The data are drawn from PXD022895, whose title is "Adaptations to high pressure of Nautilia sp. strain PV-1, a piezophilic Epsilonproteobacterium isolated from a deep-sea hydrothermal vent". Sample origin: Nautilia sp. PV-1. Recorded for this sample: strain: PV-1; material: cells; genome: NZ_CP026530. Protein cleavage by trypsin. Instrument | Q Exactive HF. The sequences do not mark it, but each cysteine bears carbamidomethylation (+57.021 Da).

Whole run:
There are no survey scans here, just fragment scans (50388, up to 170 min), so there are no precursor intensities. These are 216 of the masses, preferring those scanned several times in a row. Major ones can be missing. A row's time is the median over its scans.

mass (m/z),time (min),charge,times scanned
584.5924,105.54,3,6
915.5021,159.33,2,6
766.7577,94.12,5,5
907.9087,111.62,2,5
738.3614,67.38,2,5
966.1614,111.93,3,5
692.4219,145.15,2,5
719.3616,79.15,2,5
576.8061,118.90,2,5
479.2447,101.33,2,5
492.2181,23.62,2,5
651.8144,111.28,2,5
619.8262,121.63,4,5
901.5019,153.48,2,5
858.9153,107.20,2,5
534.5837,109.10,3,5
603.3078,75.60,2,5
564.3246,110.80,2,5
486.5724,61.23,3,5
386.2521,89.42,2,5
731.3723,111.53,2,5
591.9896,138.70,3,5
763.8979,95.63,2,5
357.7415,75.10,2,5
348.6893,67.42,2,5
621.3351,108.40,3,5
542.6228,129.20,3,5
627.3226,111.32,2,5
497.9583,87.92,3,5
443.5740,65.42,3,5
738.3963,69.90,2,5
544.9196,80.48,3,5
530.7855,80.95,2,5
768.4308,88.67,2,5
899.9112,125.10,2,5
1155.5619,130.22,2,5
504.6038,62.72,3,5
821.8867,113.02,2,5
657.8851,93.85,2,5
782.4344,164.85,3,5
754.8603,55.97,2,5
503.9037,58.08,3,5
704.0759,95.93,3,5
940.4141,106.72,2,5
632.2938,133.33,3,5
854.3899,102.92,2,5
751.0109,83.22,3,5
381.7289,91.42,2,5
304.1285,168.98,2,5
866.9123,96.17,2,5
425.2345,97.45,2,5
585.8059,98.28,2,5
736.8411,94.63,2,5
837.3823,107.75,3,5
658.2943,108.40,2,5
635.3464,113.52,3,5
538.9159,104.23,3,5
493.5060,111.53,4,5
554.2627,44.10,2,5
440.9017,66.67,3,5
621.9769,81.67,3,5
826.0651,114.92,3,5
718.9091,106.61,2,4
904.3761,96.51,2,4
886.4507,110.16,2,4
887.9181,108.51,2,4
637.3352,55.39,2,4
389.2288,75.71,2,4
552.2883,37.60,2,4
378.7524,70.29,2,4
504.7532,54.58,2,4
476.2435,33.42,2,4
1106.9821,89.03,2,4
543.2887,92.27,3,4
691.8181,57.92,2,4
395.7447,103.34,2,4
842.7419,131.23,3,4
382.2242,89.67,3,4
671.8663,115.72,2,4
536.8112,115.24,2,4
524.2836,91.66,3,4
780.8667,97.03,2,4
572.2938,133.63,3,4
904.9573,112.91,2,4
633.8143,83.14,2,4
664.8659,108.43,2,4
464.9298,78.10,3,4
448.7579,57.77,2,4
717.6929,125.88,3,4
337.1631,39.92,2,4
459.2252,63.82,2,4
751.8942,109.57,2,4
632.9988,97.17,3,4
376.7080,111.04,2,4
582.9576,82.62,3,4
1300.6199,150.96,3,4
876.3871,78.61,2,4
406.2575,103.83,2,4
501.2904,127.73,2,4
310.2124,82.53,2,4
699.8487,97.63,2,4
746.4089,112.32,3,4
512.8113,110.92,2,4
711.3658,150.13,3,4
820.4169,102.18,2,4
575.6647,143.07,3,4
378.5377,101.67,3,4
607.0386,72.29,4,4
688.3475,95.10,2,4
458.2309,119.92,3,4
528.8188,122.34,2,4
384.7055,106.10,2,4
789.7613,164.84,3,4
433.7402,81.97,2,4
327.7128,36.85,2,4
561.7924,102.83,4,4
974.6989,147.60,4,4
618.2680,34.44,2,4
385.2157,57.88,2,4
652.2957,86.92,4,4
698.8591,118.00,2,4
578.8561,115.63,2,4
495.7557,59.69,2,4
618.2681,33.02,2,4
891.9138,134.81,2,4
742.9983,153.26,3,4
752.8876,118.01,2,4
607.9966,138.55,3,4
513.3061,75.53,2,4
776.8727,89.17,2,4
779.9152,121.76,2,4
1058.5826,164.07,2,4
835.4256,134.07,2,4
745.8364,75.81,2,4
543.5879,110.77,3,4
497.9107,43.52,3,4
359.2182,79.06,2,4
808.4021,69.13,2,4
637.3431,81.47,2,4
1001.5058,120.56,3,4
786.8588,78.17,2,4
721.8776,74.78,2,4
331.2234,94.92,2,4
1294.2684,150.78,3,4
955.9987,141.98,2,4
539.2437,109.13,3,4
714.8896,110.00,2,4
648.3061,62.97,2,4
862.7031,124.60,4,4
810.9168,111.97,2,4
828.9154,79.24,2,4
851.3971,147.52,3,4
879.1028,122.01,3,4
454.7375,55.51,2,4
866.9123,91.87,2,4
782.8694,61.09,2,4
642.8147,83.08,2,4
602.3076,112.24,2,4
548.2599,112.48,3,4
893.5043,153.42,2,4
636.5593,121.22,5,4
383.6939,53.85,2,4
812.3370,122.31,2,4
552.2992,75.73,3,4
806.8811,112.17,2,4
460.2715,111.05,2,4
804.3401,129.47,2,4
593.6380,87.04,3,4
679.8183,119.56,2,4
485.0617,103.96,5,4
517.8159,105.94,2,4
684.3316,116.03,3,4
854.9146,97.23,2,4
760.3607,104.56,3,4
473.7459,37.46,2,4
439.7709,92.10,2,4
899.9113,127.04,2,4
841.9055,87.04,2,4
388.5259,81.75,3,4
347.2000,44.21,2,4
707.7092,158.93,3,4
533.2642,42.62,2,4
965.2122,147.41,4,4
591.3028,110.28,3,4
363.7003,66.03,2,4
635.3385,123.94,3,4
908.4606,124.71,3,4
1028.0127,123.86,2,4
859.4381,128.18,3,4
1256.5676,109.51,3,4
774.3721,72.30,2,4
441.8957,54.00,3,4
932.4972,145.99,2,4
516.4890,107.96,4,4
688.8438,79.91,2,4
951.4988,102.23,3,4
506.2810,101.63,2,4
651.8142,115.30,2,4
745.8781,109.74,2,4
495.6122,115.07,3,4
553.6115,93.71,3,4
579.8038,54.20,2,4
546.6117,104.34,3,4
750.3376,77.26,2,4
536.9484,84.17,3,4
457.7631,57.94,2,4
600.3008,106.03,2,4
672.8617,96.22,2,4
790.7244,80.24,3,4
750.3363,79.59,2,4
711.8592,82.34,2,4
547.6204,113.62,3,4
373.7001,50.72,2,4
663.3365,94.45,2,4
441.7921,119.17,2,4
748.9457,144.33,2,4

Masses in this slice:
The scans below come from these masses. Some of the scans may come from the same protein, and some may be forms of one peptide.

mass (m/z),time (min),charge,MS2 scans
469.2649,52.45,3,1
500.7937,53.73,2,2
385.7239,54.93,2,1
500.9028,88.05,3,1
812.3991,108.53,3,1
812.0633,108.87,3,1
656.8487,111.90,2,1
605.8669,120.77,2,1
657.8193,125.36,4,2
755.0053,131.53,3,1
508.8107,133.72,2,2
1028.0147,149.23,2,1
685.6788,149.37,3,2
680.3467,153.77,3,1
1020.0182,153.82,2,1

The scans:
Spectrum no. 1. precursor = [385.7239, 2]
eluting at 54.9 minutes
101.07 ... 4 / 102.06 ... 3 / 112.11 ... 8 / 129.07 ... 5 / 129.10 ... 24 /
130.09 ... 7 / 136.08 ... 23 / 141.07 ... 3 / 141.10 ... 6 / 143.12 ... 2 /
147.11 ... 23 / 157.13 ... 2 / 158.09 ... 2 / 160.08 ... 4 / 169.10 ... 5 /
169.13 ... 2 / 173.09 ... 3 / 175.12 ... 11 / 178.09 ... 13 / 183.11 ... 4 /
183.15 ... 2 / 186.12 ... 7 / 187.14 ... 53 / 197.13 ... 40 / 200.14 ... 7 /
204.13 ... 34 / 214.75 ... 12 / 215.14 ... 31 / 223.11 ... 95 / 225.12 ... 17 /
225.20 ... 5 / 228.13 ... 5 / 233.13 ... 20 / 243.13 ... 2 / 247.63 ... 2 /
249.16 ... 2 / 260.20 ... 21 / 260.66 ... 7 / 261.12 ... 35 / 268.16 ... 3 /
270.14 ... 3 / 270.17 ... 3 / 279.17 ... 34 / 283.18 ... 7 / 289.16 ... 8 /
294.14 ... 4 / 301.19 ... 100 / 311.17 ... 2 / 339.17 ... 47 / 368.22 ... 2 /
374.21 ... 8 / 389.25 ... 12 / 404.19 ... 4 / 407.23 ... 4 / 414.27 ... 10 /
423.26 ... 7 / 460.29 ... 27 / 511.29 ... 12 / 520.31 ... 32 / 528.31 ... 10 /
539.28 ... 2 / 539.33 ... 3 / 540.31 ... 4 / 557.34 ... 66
Annotation:
147.11 y1 +K
204.13 y2 +G
301.19 y3 +P
414.27 y4 +L
528.31 y5 +N
243.13 b2 +EL
129.10 y1-H2O
130.09 y1-NH3
186.12 y2-H2O
283.18 y3-H2O
511.29 y5-NH3
225.12 b2-H2O
339.17 b3-H2O
102.06 a1
215.14 a2
268.16 int. LPG
Best hit: ELNLPGK [good]

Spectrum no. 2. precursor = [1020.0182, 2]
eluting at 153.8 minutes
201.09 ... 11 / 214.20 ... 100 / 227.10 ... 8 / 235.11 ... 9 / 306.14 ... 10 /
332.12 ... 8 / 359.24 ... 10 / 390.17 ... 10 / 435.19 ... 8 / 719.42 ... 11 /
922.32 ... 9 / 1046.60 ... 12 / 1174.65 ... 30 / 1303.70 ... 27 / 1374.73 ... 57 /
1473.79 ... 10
Annotation:
359.24 y3 +ALR
719.42 y6 +NFV
1046.60 y9 +N[Deamidated]LV
1174.65 y10 +Q
1303.70 y11 +E
1374.73 y12 +A
1473.79 y13 +V
235.11 b2 +SF
306.14 b3 +A
435.19 b4 +E
201.09 int. AE
332.12 int. AEM
Best hit: SFAEMVAEQN[Deamidated]LVNFVALR [good]

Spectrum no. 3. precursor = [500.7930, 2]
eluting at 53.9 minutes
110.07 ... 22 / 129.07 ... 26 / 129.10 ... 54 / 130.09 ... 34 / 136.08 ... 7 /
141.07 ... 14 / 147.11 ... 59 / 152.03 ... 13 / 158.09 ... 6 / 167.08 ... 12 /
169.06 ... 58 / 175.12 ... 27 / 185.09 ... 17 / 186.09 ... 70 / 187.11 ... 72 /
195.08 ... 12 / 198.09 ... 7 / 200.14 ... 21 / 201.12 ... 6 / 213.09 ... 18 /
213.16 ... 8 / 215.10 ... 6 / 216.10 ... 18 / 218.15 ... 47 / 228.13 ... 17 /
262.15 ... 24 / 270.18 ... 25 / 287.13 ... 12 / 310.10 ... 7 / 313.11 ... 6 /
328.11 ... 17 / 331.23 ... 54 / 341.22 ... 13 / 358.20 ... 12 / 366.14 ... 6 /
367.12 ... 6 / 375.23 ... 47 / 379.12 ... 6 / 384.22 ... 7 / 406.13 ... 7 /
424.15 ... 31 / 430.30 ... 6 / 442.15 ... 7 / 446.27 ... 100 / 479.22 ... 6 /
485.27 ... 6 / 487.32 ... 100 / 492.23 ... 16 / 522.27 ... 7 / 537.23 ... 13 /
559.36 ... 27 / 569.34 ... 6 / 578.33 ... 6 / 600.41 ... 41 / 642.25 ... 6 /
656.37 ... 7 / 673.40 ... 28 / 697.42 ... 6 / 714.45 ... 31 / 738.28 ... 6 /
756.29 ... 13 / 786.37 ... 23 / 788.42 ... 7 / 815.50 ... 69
Annotation:
147.11 y1 +K
218.15 y2 +A
331.23 y3 +I
430.30 y4 +V
487.32 y5 +G
600.41 y6 +I
714.45 y7 +N
815.50 y8 +T
186.09 b2 +GQ
287.13 b3 +T
129.10 y1-H2O
130.09 y1-NH3
200.14 y2-H2O
201.12 y2-NH3
697.42 y7-NH3
169.06 b2-NH3
158.09 a2
198.09 int. TN-H2O
213.16 int. VI
216.10 int. TN
228.13 int. NI
270.18 int. IGV
341.22 int. GVIA
384.22 int. NIGV
Best hit: GQTNIGVIAK [firm]

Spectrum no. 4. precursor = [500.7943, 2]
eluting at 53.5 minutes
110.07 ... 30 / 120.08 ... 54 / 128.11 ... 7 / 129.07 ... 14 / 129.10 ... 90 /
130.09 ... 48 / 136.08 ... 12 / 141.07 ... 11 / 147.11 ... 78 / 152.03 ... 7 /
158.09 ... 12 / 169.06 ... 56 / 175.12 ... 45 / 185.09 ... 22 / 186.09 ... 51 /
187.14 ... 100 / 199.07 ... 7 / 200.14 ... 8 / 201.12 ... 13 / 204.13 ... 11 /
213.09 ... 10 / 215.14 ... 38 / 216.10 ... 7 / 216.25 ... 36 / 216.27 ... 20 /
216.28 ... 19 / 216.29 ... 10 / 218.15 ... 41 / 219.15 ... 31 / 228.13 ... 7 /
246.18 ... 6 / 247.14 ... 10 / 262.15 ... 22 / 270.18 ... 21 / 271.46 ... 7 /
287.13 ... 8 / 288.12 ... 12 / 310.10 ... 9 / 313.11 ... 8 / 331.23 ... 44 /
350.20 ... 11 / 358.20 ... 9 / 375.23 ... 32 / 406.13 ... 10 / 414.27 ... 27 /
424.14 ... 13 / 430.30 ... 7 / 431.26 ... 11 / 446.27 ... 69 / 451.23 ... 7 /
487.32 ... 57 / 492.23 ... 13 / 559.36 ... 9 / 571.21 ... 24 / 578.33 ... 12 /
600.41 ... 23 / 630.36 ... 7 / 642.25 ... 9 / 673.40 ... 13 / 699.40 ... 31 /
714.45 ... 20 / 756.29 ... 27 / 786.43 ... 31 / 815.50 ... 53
The same precursor as scan 3 and at about the same time. Recurring here: scan 3's y1, y2, y3, y4, y5, y6, y7 and y8.
Annotation:
147.11 y1 +K
218.15 y2 +A
331.23 y3 +I
430.30 y4 +V
487.32 y5 +G
600.41 y6 +I
714.45 y7 +N
815.50 y8 +T
186.09 b2 +GQ
287.13 b3 +T
129.10 y1-H2O
130.09 y1-NH3
200.14 y2-H2O
201.12 y2-NH3
169.06 b2-NH3
158.09 a2
270.18 int. IGV
Best hit: GQTNIGVIAK [firm]

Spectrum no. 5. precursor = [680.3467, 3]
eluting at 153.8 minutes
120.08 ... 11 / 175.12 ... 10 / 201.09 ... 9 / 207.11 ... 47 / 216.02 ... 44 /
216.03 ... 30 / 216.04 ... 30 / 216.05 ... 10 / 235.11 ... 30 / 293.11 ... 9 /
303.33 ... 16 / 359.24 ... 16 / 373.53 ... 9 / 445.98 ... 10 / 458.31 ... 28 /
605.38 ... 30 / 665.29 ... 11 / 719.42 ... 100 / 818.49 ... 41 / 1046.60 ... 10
Same neutral mass as scan 2, in a different charge state and at about the same time. Shared peaks include that scan's b2, y3, y6 and y9.
Annotation:
175.12 y1 +R
359.24 y3 +AL
458.31 y4 +V
605.38 y5 +F
719.42 y6 +N
818.49 y7 +V
1046.60 y9 +N[Deamidated]L
235.11 b2 +SF
665.29 b6
207.11 a2
201.09 int. AE
120.08 F immonium
Best hit: SFAEMVAEQN[Deamidated]LVNFVALR [good]

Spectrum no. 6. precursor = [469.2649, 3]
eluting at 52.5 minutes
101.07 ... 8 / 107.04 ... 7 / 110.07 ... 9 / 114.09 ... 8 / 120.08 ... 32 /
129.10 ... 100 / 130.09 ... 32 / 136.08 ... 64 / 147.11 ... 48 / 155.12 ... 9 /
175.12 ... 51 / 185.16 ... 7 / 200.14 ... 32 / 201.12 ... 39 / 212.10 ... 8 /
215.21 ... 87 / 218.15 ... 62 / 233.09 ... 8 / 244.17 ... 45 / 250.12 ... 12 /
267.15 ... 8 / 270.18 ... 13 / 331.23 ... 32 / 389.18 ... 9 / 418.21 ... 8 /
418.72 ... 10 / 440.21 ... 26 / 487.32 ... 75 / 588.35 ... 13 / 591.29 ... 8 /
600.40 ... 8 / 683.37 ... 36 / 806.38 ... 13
Compared with scan 4, the neutral mass is about 405.20 Da heavier. Recurring here: that scan's y1, y2, y3, y5 and y6. Moved by the same mass: that scan's b2 to 591.29 (b5 here).
Annotation:
147.11 y1 +K
218.15 y2 +A
331.23 y3 +I
487.32 y5 +GV
244.17 y5^2
600.40 y6 +I
591.29 b5
806.38 b7 +TN
129.10 y1-H2O
130.09 y1-NH3
200.14 y2-H2O
201.12 y2-NH3
389.18 b3-NH3
250.12 a2
270.18 int. IGV
101.07 Q immonium
136.08 Y immonium
Best hit: NYKGQTNIGVIAK [firm]

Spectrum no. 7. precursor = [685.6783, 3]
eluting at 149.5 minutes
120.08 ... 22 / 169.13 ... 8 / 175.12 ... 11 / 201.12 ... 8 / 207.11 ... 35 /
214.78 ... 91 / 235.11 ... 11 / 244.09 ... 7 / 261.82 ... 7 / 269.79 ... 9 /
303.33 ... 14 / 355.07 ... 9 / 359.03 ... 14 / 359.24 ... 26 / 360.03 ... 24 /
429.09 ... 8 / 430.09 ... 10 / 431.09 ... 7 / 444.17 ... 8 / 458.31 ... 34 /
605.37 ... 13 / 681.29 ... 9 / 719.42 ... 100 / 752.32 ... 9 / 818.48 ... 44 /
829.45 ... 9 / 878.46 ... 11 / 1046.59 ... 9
Relative to scan 2, this peptide measures about 15.99 Da heavier. Recurring here: scan 2's b2, y3, y6 and y9.
Annotation:
175.12 y1 +R
359.24 y3 +AL
458.31 y4 +V
605.37 y5 +F
719.42 y6 +N
818.48 y7 +V
1046.59 y9 +N[Deamidated]L
235.11 b2 +SF
681.29 b6
752.32 b7 +A
207.11 a2
244.09 int. QN[Deamidated]
444.17 int. AEQN[Deamidated]
120.08 F immonium
Best hit: SFAEM[Oxidation]VAEQN[Deamidated]LVNFVALR [good]

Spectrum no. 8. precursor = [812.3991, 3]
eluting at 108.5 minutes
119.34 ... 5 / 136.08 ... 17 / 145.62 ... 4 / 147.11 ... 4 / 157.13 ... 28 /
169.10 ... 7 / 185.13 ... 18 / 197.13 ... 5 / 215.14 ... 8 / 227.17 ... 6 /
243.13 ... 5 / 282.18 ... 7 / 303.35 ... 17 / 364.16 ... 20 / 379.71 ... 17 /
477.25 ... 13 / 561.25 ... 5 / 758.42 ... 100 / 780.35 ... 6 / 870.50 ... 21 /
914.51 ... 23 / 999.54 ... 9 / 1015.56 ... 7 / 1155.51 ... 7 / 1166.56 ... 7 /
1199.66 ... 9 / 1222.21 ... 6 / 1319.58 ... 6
Annotation:
147.11 y1 +K
364.16 y3 +GC
477.25 y4 +I
758.42 y7 +PAI
379.71 y7^2
914.51 y9 +GV
1015.56 y10 +T
185.13 b2 +AI
1155.51 b11
780.35 b15-H2O^2
157.13 a2
169.10 int. PA
197.13 int. VP
215.14 int. IE-CO
227.17 int. II
243.13 int. IE
282.18 int. PAI
136.08 Y immonium
Best hit: AIEETGAHCVSYTTGVPAIIGCK via the M+1 peak [good]

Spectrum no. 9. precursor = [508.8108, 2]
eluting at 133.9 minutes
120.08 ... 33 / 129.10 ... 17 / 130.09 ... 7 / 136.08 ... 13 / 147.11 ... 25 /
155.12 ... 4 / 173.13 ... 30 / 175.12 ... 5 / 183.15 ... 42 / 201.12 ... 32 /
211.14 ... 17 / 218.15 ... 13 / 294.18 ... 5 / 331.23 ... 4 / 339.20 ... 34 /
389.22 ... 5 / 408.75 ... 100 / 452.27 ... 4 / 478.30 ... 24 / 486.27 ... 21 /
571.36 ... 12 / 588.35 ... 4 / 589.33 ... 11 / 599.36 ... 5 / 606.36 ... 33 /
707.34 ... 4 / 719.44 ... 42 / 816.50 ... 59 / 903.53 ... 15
Annotation:
147.11 y1 +K
218.15 y2 +A
331.23 y3 +L
478.30 y4 +F
606.36 y5 +Q
719.44 y6 +L
816.50 y7 +P
408.75 y7^2
903.53 y8 +S
452.27 y8^2
201.12 b2 +IS
129.10 y1-H2O
130.09 y1-NH3
589.33 y5-NH3
173.13 a2
183.15 int. PL-CO
211.14 int. PL
339.20 int. PLQ
389.22 int. LQF
486.27 int. PLQF
599.36 int. PLQFL
120.08 F immonium
Best hit: ISPLQFLAK [firm]

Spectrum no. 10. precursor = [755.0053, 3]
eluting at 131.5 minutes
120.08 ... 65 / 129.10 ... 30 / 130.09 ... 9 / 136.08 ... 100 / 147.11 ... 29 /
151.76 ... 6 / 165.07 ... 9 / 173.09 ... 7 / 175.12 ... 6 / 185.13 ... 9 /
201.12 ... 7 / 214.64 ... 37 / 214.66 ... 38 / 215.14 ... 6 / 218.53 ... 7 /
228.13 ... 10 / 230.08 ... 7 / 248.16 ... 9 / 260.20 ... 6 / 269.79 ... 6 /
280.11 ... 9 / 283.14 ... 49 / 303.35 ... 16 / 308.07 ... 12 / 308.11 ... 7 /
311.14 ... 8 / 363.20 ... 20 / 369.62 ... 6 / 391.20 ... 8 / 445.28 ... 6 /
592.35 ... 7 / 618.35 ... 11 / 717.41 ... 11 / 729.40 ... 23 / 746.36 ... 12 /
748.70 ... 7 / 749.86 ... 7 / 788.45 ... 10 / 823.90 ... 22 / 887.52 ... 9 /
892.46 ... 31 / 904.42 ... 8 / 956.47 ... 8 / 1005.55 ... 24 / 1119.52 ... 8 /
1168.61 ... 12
Annotation:
147.11 y1 +K
260.20 y2 +L
445.28 y4 +NA
592.35 y5 +F
729.40 y6 +H
892.46 y7 +Y
1005.55 y8 +L
1168.61 y9 +Y
749.86 y12^2 +SDQ
311.14 b2 +FY
129.10 y1-H2O
130.09 y1-NH3
283.14 a2
185.13 int. AL
280.11 int. CF-CO
308.07 int. M[Oxidation]C
308.11 int. CF
120.08 F immonium
136.08 Y immonium
Best hit: FYM[Oxidation]CFSDQYLYHFNALK [firm]

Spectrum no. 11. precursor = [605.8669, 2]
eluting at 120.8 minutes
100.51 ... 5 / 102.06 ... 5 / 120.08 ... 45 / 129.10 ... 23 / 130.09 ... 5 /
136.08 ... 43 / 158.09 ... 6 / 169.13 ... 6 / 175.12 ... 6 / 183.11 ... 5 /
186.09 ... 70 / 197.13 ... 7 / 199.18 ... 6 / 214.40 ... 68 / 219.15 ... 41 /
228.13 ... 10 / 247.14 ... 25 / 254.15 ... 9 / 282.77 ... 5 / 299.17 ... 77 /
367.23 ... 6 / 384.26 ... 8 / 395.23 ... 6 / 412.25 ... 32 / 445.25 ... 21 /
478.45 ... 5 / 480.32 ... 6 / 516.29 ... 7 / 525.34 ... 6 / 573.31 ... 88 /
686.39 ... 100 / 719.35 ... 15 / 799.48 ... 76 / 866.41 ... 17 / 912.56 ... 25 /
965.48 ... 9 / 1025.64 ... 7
Annotation:
175.12 y1 +R
445.25 y5
516.29 y6 +A
573.31 y7 +G
686.39 y8 +I
799.48 y9 +I
912.56 y10 +L
1025.64 y11 +L
186.09 b2 +AN
299.17 b3 +L
412.25 b4 +L
525.34 b5 +I
395.23 b4-NH3
158.09 a2
384.26 a4
228.13 int. NL
Best hit: ANLLIIGAGGVGR [firm]

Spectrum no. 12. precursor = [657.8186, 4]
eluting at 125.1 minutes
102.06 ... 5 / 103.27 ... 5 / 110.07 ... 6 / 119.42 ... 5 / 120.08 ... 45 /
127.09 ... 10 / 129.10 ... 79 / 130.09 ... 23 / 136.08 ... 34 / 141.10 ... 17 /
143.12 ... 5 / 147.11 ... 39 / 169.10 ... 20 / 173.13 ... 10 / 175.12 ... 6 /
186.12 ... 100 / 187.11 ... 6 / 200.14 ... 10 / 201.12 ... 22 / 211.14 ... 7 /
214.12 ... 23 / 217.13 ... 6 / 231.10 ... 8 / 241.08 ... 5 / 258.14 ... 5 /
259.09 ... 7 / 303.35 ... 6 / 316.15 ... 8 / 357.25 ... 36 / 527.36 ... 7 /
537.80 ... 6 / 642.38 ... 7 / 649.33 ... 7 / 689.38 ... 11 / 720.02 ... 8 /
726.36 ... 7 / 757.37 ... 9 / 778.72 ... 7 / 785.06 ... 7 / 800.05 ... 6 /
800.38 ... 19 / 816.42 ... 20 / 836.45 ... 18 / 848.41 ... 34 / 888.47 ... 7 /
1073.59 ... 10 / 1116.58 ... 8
Annotation:
147.11 y1 +K
357.25 y3 +PI
527.36 y5 +GL
642.38 y6 +D
726.36 y12^2
848.41 y14^2 +PF
214.12 b2 +NV
129.10 y1-H2O
130.09 y1-NH3
816.42 y14-CH4SO^2
186.12 a2
200.14 int. AK
211.14 int. LP
231.10 int. EE-CO
241.08 int. EE-H2O
258.14 int. EK
259.09 int. EE
102.06 E immonium
120.08 F immonium
Best hit: NVEEFDAKPFFEEM[Oxidation]EKDGLPIK [good]

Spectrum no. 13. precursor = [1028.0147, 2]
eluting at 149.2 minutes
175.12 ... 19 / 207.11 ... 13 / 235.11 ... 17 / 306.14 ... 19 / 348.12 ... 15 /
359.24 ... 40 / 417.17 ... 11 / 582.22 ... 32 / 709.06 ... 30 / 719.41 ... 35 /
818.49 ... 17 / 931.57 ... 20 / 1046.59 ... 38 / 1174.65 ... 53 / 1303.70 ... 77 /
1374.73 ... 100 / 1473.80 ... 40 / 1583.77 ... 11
The same neutral mass as scan 7, at another charge and at about the same time. Shared peaks include scan 7's b2, y1, y3, y6, y7 and y9.
Annotation:
175.12 y1 +R
359.24 y3 +AL
719.41 y6 +NFV
818.49 y7 +V
931.57 y8 +L
1046.59 y9 +N[Deamidated]
1174.65 y10 +Q
1303.70 y11 +E
1374.73 y12 +A
1473.80 y13 +V
235.11 b2 +SF
306.14 b3 +A
582.22 b5 +EM[Oxidation]
417.17 b4-H2O
207.11 a2
348.12 int. AEM[Oxidation]
Best hit: SFAEM[Oxidation]VAEQN[Deamidated]LVNFVALR [firm]

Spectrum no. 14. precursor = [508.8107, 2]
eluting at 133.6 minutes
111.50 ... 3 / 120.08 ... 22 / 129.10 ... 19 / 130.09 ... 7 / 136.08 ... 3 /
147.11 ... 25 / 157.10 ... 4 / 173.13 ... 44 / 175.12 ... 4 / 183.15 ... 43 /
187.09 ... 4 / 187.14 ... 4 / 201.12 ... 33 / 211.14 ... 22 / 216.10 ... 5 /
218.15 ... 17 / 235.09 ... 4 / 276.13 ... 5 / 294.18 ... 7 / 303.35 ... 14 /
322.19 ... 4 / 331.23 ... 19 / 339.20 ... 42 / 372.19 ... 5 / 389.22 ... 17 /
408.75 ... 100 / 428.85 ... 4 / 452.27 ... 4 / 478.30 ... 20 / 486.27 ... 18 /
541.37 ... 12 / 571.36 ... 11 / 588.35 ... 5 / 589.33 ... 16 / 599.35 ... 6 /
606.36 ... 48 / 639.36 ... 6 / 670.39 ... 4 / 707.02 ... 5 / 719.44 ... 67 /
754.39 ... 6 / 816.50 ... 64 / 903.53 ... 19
The same precursor as scan 9 and at about the same time. Shared peaks include that scan's y3, y4, y5, y6, y7, y7^2, y8 and y8^2.
Annotation:
147.11 y1 +K
218.15 y2 +A
331.23 y3 +L
478.30 y4 +F
606.36 y5 +Q
719.44 y6 +L
816.50 y7 +P
408.75 y7^2
903.53 y8 +S
452.27 y8^2
201.12 b2 +IS
129.10 y1-H2O
130.09 y1-NH3
589.33 y5-NH3
173.13 a2
183.15 int. PL-CO
211.14 int. PL
276.13 int. QF
339.20 int. PLQ
389.22 int. LQF
486.27 int. PLQF
599.35 int. PLQFL
670.39 int. PLQFLA
120.08 F immonium
Best hit: ISPLQFLAK [firm]

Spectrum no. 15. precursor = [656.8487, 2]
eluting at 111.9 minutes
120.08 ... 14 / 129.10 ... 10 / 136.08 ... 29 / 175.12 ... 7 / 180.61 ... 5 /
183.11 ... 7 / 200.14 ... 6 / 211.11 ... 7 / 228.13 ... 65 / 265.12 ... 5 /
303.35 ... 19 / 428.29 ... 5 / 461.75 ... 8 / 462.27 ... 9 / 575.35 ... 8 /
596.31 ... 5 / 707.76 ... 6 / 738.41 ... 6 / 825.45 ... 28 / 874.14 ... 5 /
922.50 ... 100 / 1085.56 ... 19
Annotation:
175.12 y1 +R
462.27 y4 +SSI
575.35 y5 +I
738.41 y6 +Y
825.45 y7 +S
922.50 y8 +P
461.75 y8^2
1085.56 y9 +Y
228.13 b2 +LN
211.11 b2-NH3
200.14 a2
136.08 Y immonium
Best hit: LNYPSYISSIR [firm]

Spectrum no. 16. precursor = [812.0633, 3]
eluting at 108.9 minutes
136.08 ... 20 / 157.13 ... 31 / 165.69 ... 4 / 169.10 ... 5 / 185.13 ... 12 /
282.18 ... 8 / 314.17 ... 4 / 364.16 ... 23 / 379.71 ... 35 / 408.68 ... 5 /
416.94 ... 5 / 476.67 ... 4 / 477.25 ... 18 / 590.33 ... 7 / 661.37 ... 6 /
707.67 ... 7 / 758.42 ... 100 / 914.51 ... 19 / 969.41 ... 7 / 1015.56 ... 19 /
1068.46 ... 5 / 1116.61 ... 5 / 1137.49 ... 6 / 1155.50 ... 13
Annotation:
364.16 y3 +GCK
477.25 y4 +I
590.33 y5 +I
661.37 y6 +A
758.42 y7 +P
379.71 y7^2
914.51 y9 +GV
1015.56 y10 +T
1116.61 y11 +T
707.67 y20^3
185.13 b2 +AI
314.17 b3 +E
969.41 b9
1068.46 b10 +V
1155.50 b11 +S
1137.49 b11-H2O
157.13 a2
169.10 int. PA
282.18 int. PAI
136.08 Y immonium
Best hit: AIEETGAHCVSYTTGVPAIIGCK [firm]

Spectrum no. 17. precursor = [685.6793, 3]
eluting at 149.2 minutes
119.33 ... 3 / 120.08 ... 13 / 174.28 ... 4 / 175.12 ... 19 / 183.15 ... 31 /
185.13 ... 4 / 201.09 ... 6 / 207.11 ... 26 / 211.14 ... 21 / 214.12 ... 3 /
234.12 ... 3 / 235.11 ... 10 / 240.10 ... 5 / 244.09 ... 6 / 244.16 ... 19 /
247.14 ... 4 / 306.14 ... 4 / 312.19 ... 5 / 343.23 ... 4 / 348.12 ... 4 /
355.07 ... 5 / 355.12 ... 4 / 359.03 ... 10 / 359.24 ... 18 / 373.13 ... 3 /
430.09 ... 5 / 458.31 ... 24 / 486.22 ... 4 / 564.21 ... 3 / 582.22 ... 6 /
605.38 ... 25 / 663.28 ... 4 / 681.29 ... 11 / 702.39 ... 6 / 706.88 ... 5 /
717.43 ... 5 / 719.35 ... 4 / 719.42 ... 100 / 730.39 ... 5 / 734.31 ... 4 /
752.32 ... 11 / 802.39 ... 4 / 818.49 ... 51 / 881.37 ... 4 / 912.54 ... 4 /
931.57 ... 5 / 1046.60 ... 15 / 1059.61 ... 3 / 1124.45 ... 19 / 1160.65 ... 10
The same neutral mass as scan 13, in a different charge state and at about the same time. The peaks in common include scan 13's b3, b5, y1, y3, y6, y7, y8 and y9.
Annotation:
175.12 y1 +R
359.24 y3 +AL
458.31 y4 +V
605.38 y5 +F
719.42 y6 +N
818.49 y7 +V
931.57 y8 +L
1046.60 y9 +N[Deamidated]
235.11 b2 +SF
306.14 b3 +A
582.22 b5 +EM[Oxidation]
681.29 b6 +V
752.32 b7 +A
881.37 b8 +E
1124.45 b10 +QN[Deamidated]
702.39 y6-NH3
564.21 b5-H2O
663.28 b6-H2O
734.31 b7-H2O
207.11 a2
185.13 int. AL
201.09 int. AE
214.12 int. VN
244.09 int. QN[Deamidated]
247.14 int. FV
348.12 int. AEM[Oxidation]
355.12 int. EQN[Deamidated]-H2O
373.13 int. EQN[Deamidated]
486.22 int. EQN[Deamidated]L
120.08 F immonium
Best hit: SFAEM[Oxidation]VAEQN[Deamidated]LVNFVALR [good]

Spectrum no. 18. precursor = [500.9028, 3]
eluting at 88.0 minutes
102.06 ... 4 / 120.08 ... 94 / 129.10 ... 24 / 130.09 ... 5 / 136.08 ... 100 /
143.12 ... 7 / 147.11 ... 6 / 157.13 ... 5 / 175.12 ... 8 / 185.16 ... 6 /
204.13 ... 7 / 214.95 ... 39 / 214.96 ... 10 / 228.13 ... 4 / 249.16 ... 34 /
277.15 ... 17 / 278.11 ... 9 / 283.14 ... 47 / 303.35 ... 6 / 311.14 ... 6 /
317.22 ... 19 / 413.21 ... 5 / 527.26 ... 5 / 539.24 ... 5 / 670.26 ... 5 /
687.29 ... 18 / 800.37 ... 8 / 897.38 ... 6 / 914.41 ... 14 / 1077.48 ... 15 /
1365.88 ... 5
Annotation:
147.11 y1 +K
413.21 y3 +HE
527.26 y4 +N
687.29 y5 +C
800.37 y6 +I
914.41 y7 +N
1077.48 y8 +Y
539.24 y8^2
311.14 b2 +FY
129.10 y1-H2O
130.09 y1-NH3
670.26 y5-NH3
897.38 y7-NH3
283.14 a2
228.13 int. NI
249.16 int. YI-CO
277.15 int. YI
278.11 int. YN
102.06 E immonium
120.08 F immonium
136.08 Y immonium
Best hit: FYIYNICNHEK [firm]

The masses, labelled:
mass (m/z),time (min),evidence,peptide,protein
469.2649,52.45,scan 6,NYKGQTNIGVIAK,lys
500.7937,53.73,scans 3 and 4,GQTNIGVIAK,lys
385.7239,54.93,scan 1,ELNLPGK,lys
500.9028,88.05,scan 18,FYIYNICNHEK,lys
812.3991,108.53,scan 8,AIEETGAHCVSYTTGVPAIIGCK via the M+1 peak,lys
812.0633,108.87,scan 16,AIEETGAHCVSYTTGVPAIIGCK,lys
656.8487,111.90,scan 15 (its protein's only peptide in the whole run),LNYPSYISSIR,Msha biogenesis protein mshg (B9LA85) (rests on one peptide)
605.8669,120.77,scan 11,ANLLIIGAGGVGR,lys
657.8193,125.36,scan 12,NVEEFDAKPFFEEM[Oxidation]EKDGLPIK,lys
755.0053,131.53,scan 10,FYM[Oxidation]CFSDQYLYHFNALK,lys
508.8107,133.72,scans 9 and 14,ISPLQFLAK,lys
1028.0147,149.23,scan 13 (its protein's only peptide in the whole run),SFAEM[Oxidation]VAEQN[Deamidated]LVNFVALR,Msha biogenesis protein mshg (B9LA85) (rests on one peptide)
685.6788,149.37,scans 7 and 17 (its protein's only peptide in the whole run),SFAEM[Oxidation]VAEQN[Deamidated]LVNFVALR,Msha biogenesis protein mshg (B9LA85) (rests on one peptide)
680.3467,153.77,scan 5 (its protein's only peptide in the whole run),SFAEMVAEQN[Deamidated]LVNFVALR,Msha biogenesis protein mshg (B9LA85) (rests on one peptide)
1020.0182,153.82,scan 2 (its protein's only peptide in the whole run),SFAEMVAEQN[Deamidated]LVNFVALR,Msha biogenesis protein mshg (B9LA85) (rests on one peptide)

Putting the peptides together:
- Scans 1, 3, 4, 6, 8, 9, 10, 11, 12, 14, 16 and 18: 9 peptides of Saccharopine dehydrogenase (lys, B9L7P1, Nautilia profundicola). These scans cover residues 2-14, 191-197, 249-265, 283-291, 302-314, 324-357 and 371-392 of its 398 residues.
- Scans 2, 5, 7, 13, 15 and 17: 2 peptides of Msha biogenesis protein mshg (NAMH_1147, B9LA85, Nautilia profundicola). These scans cover residues 69-79 and 327-344 of its 414 residues.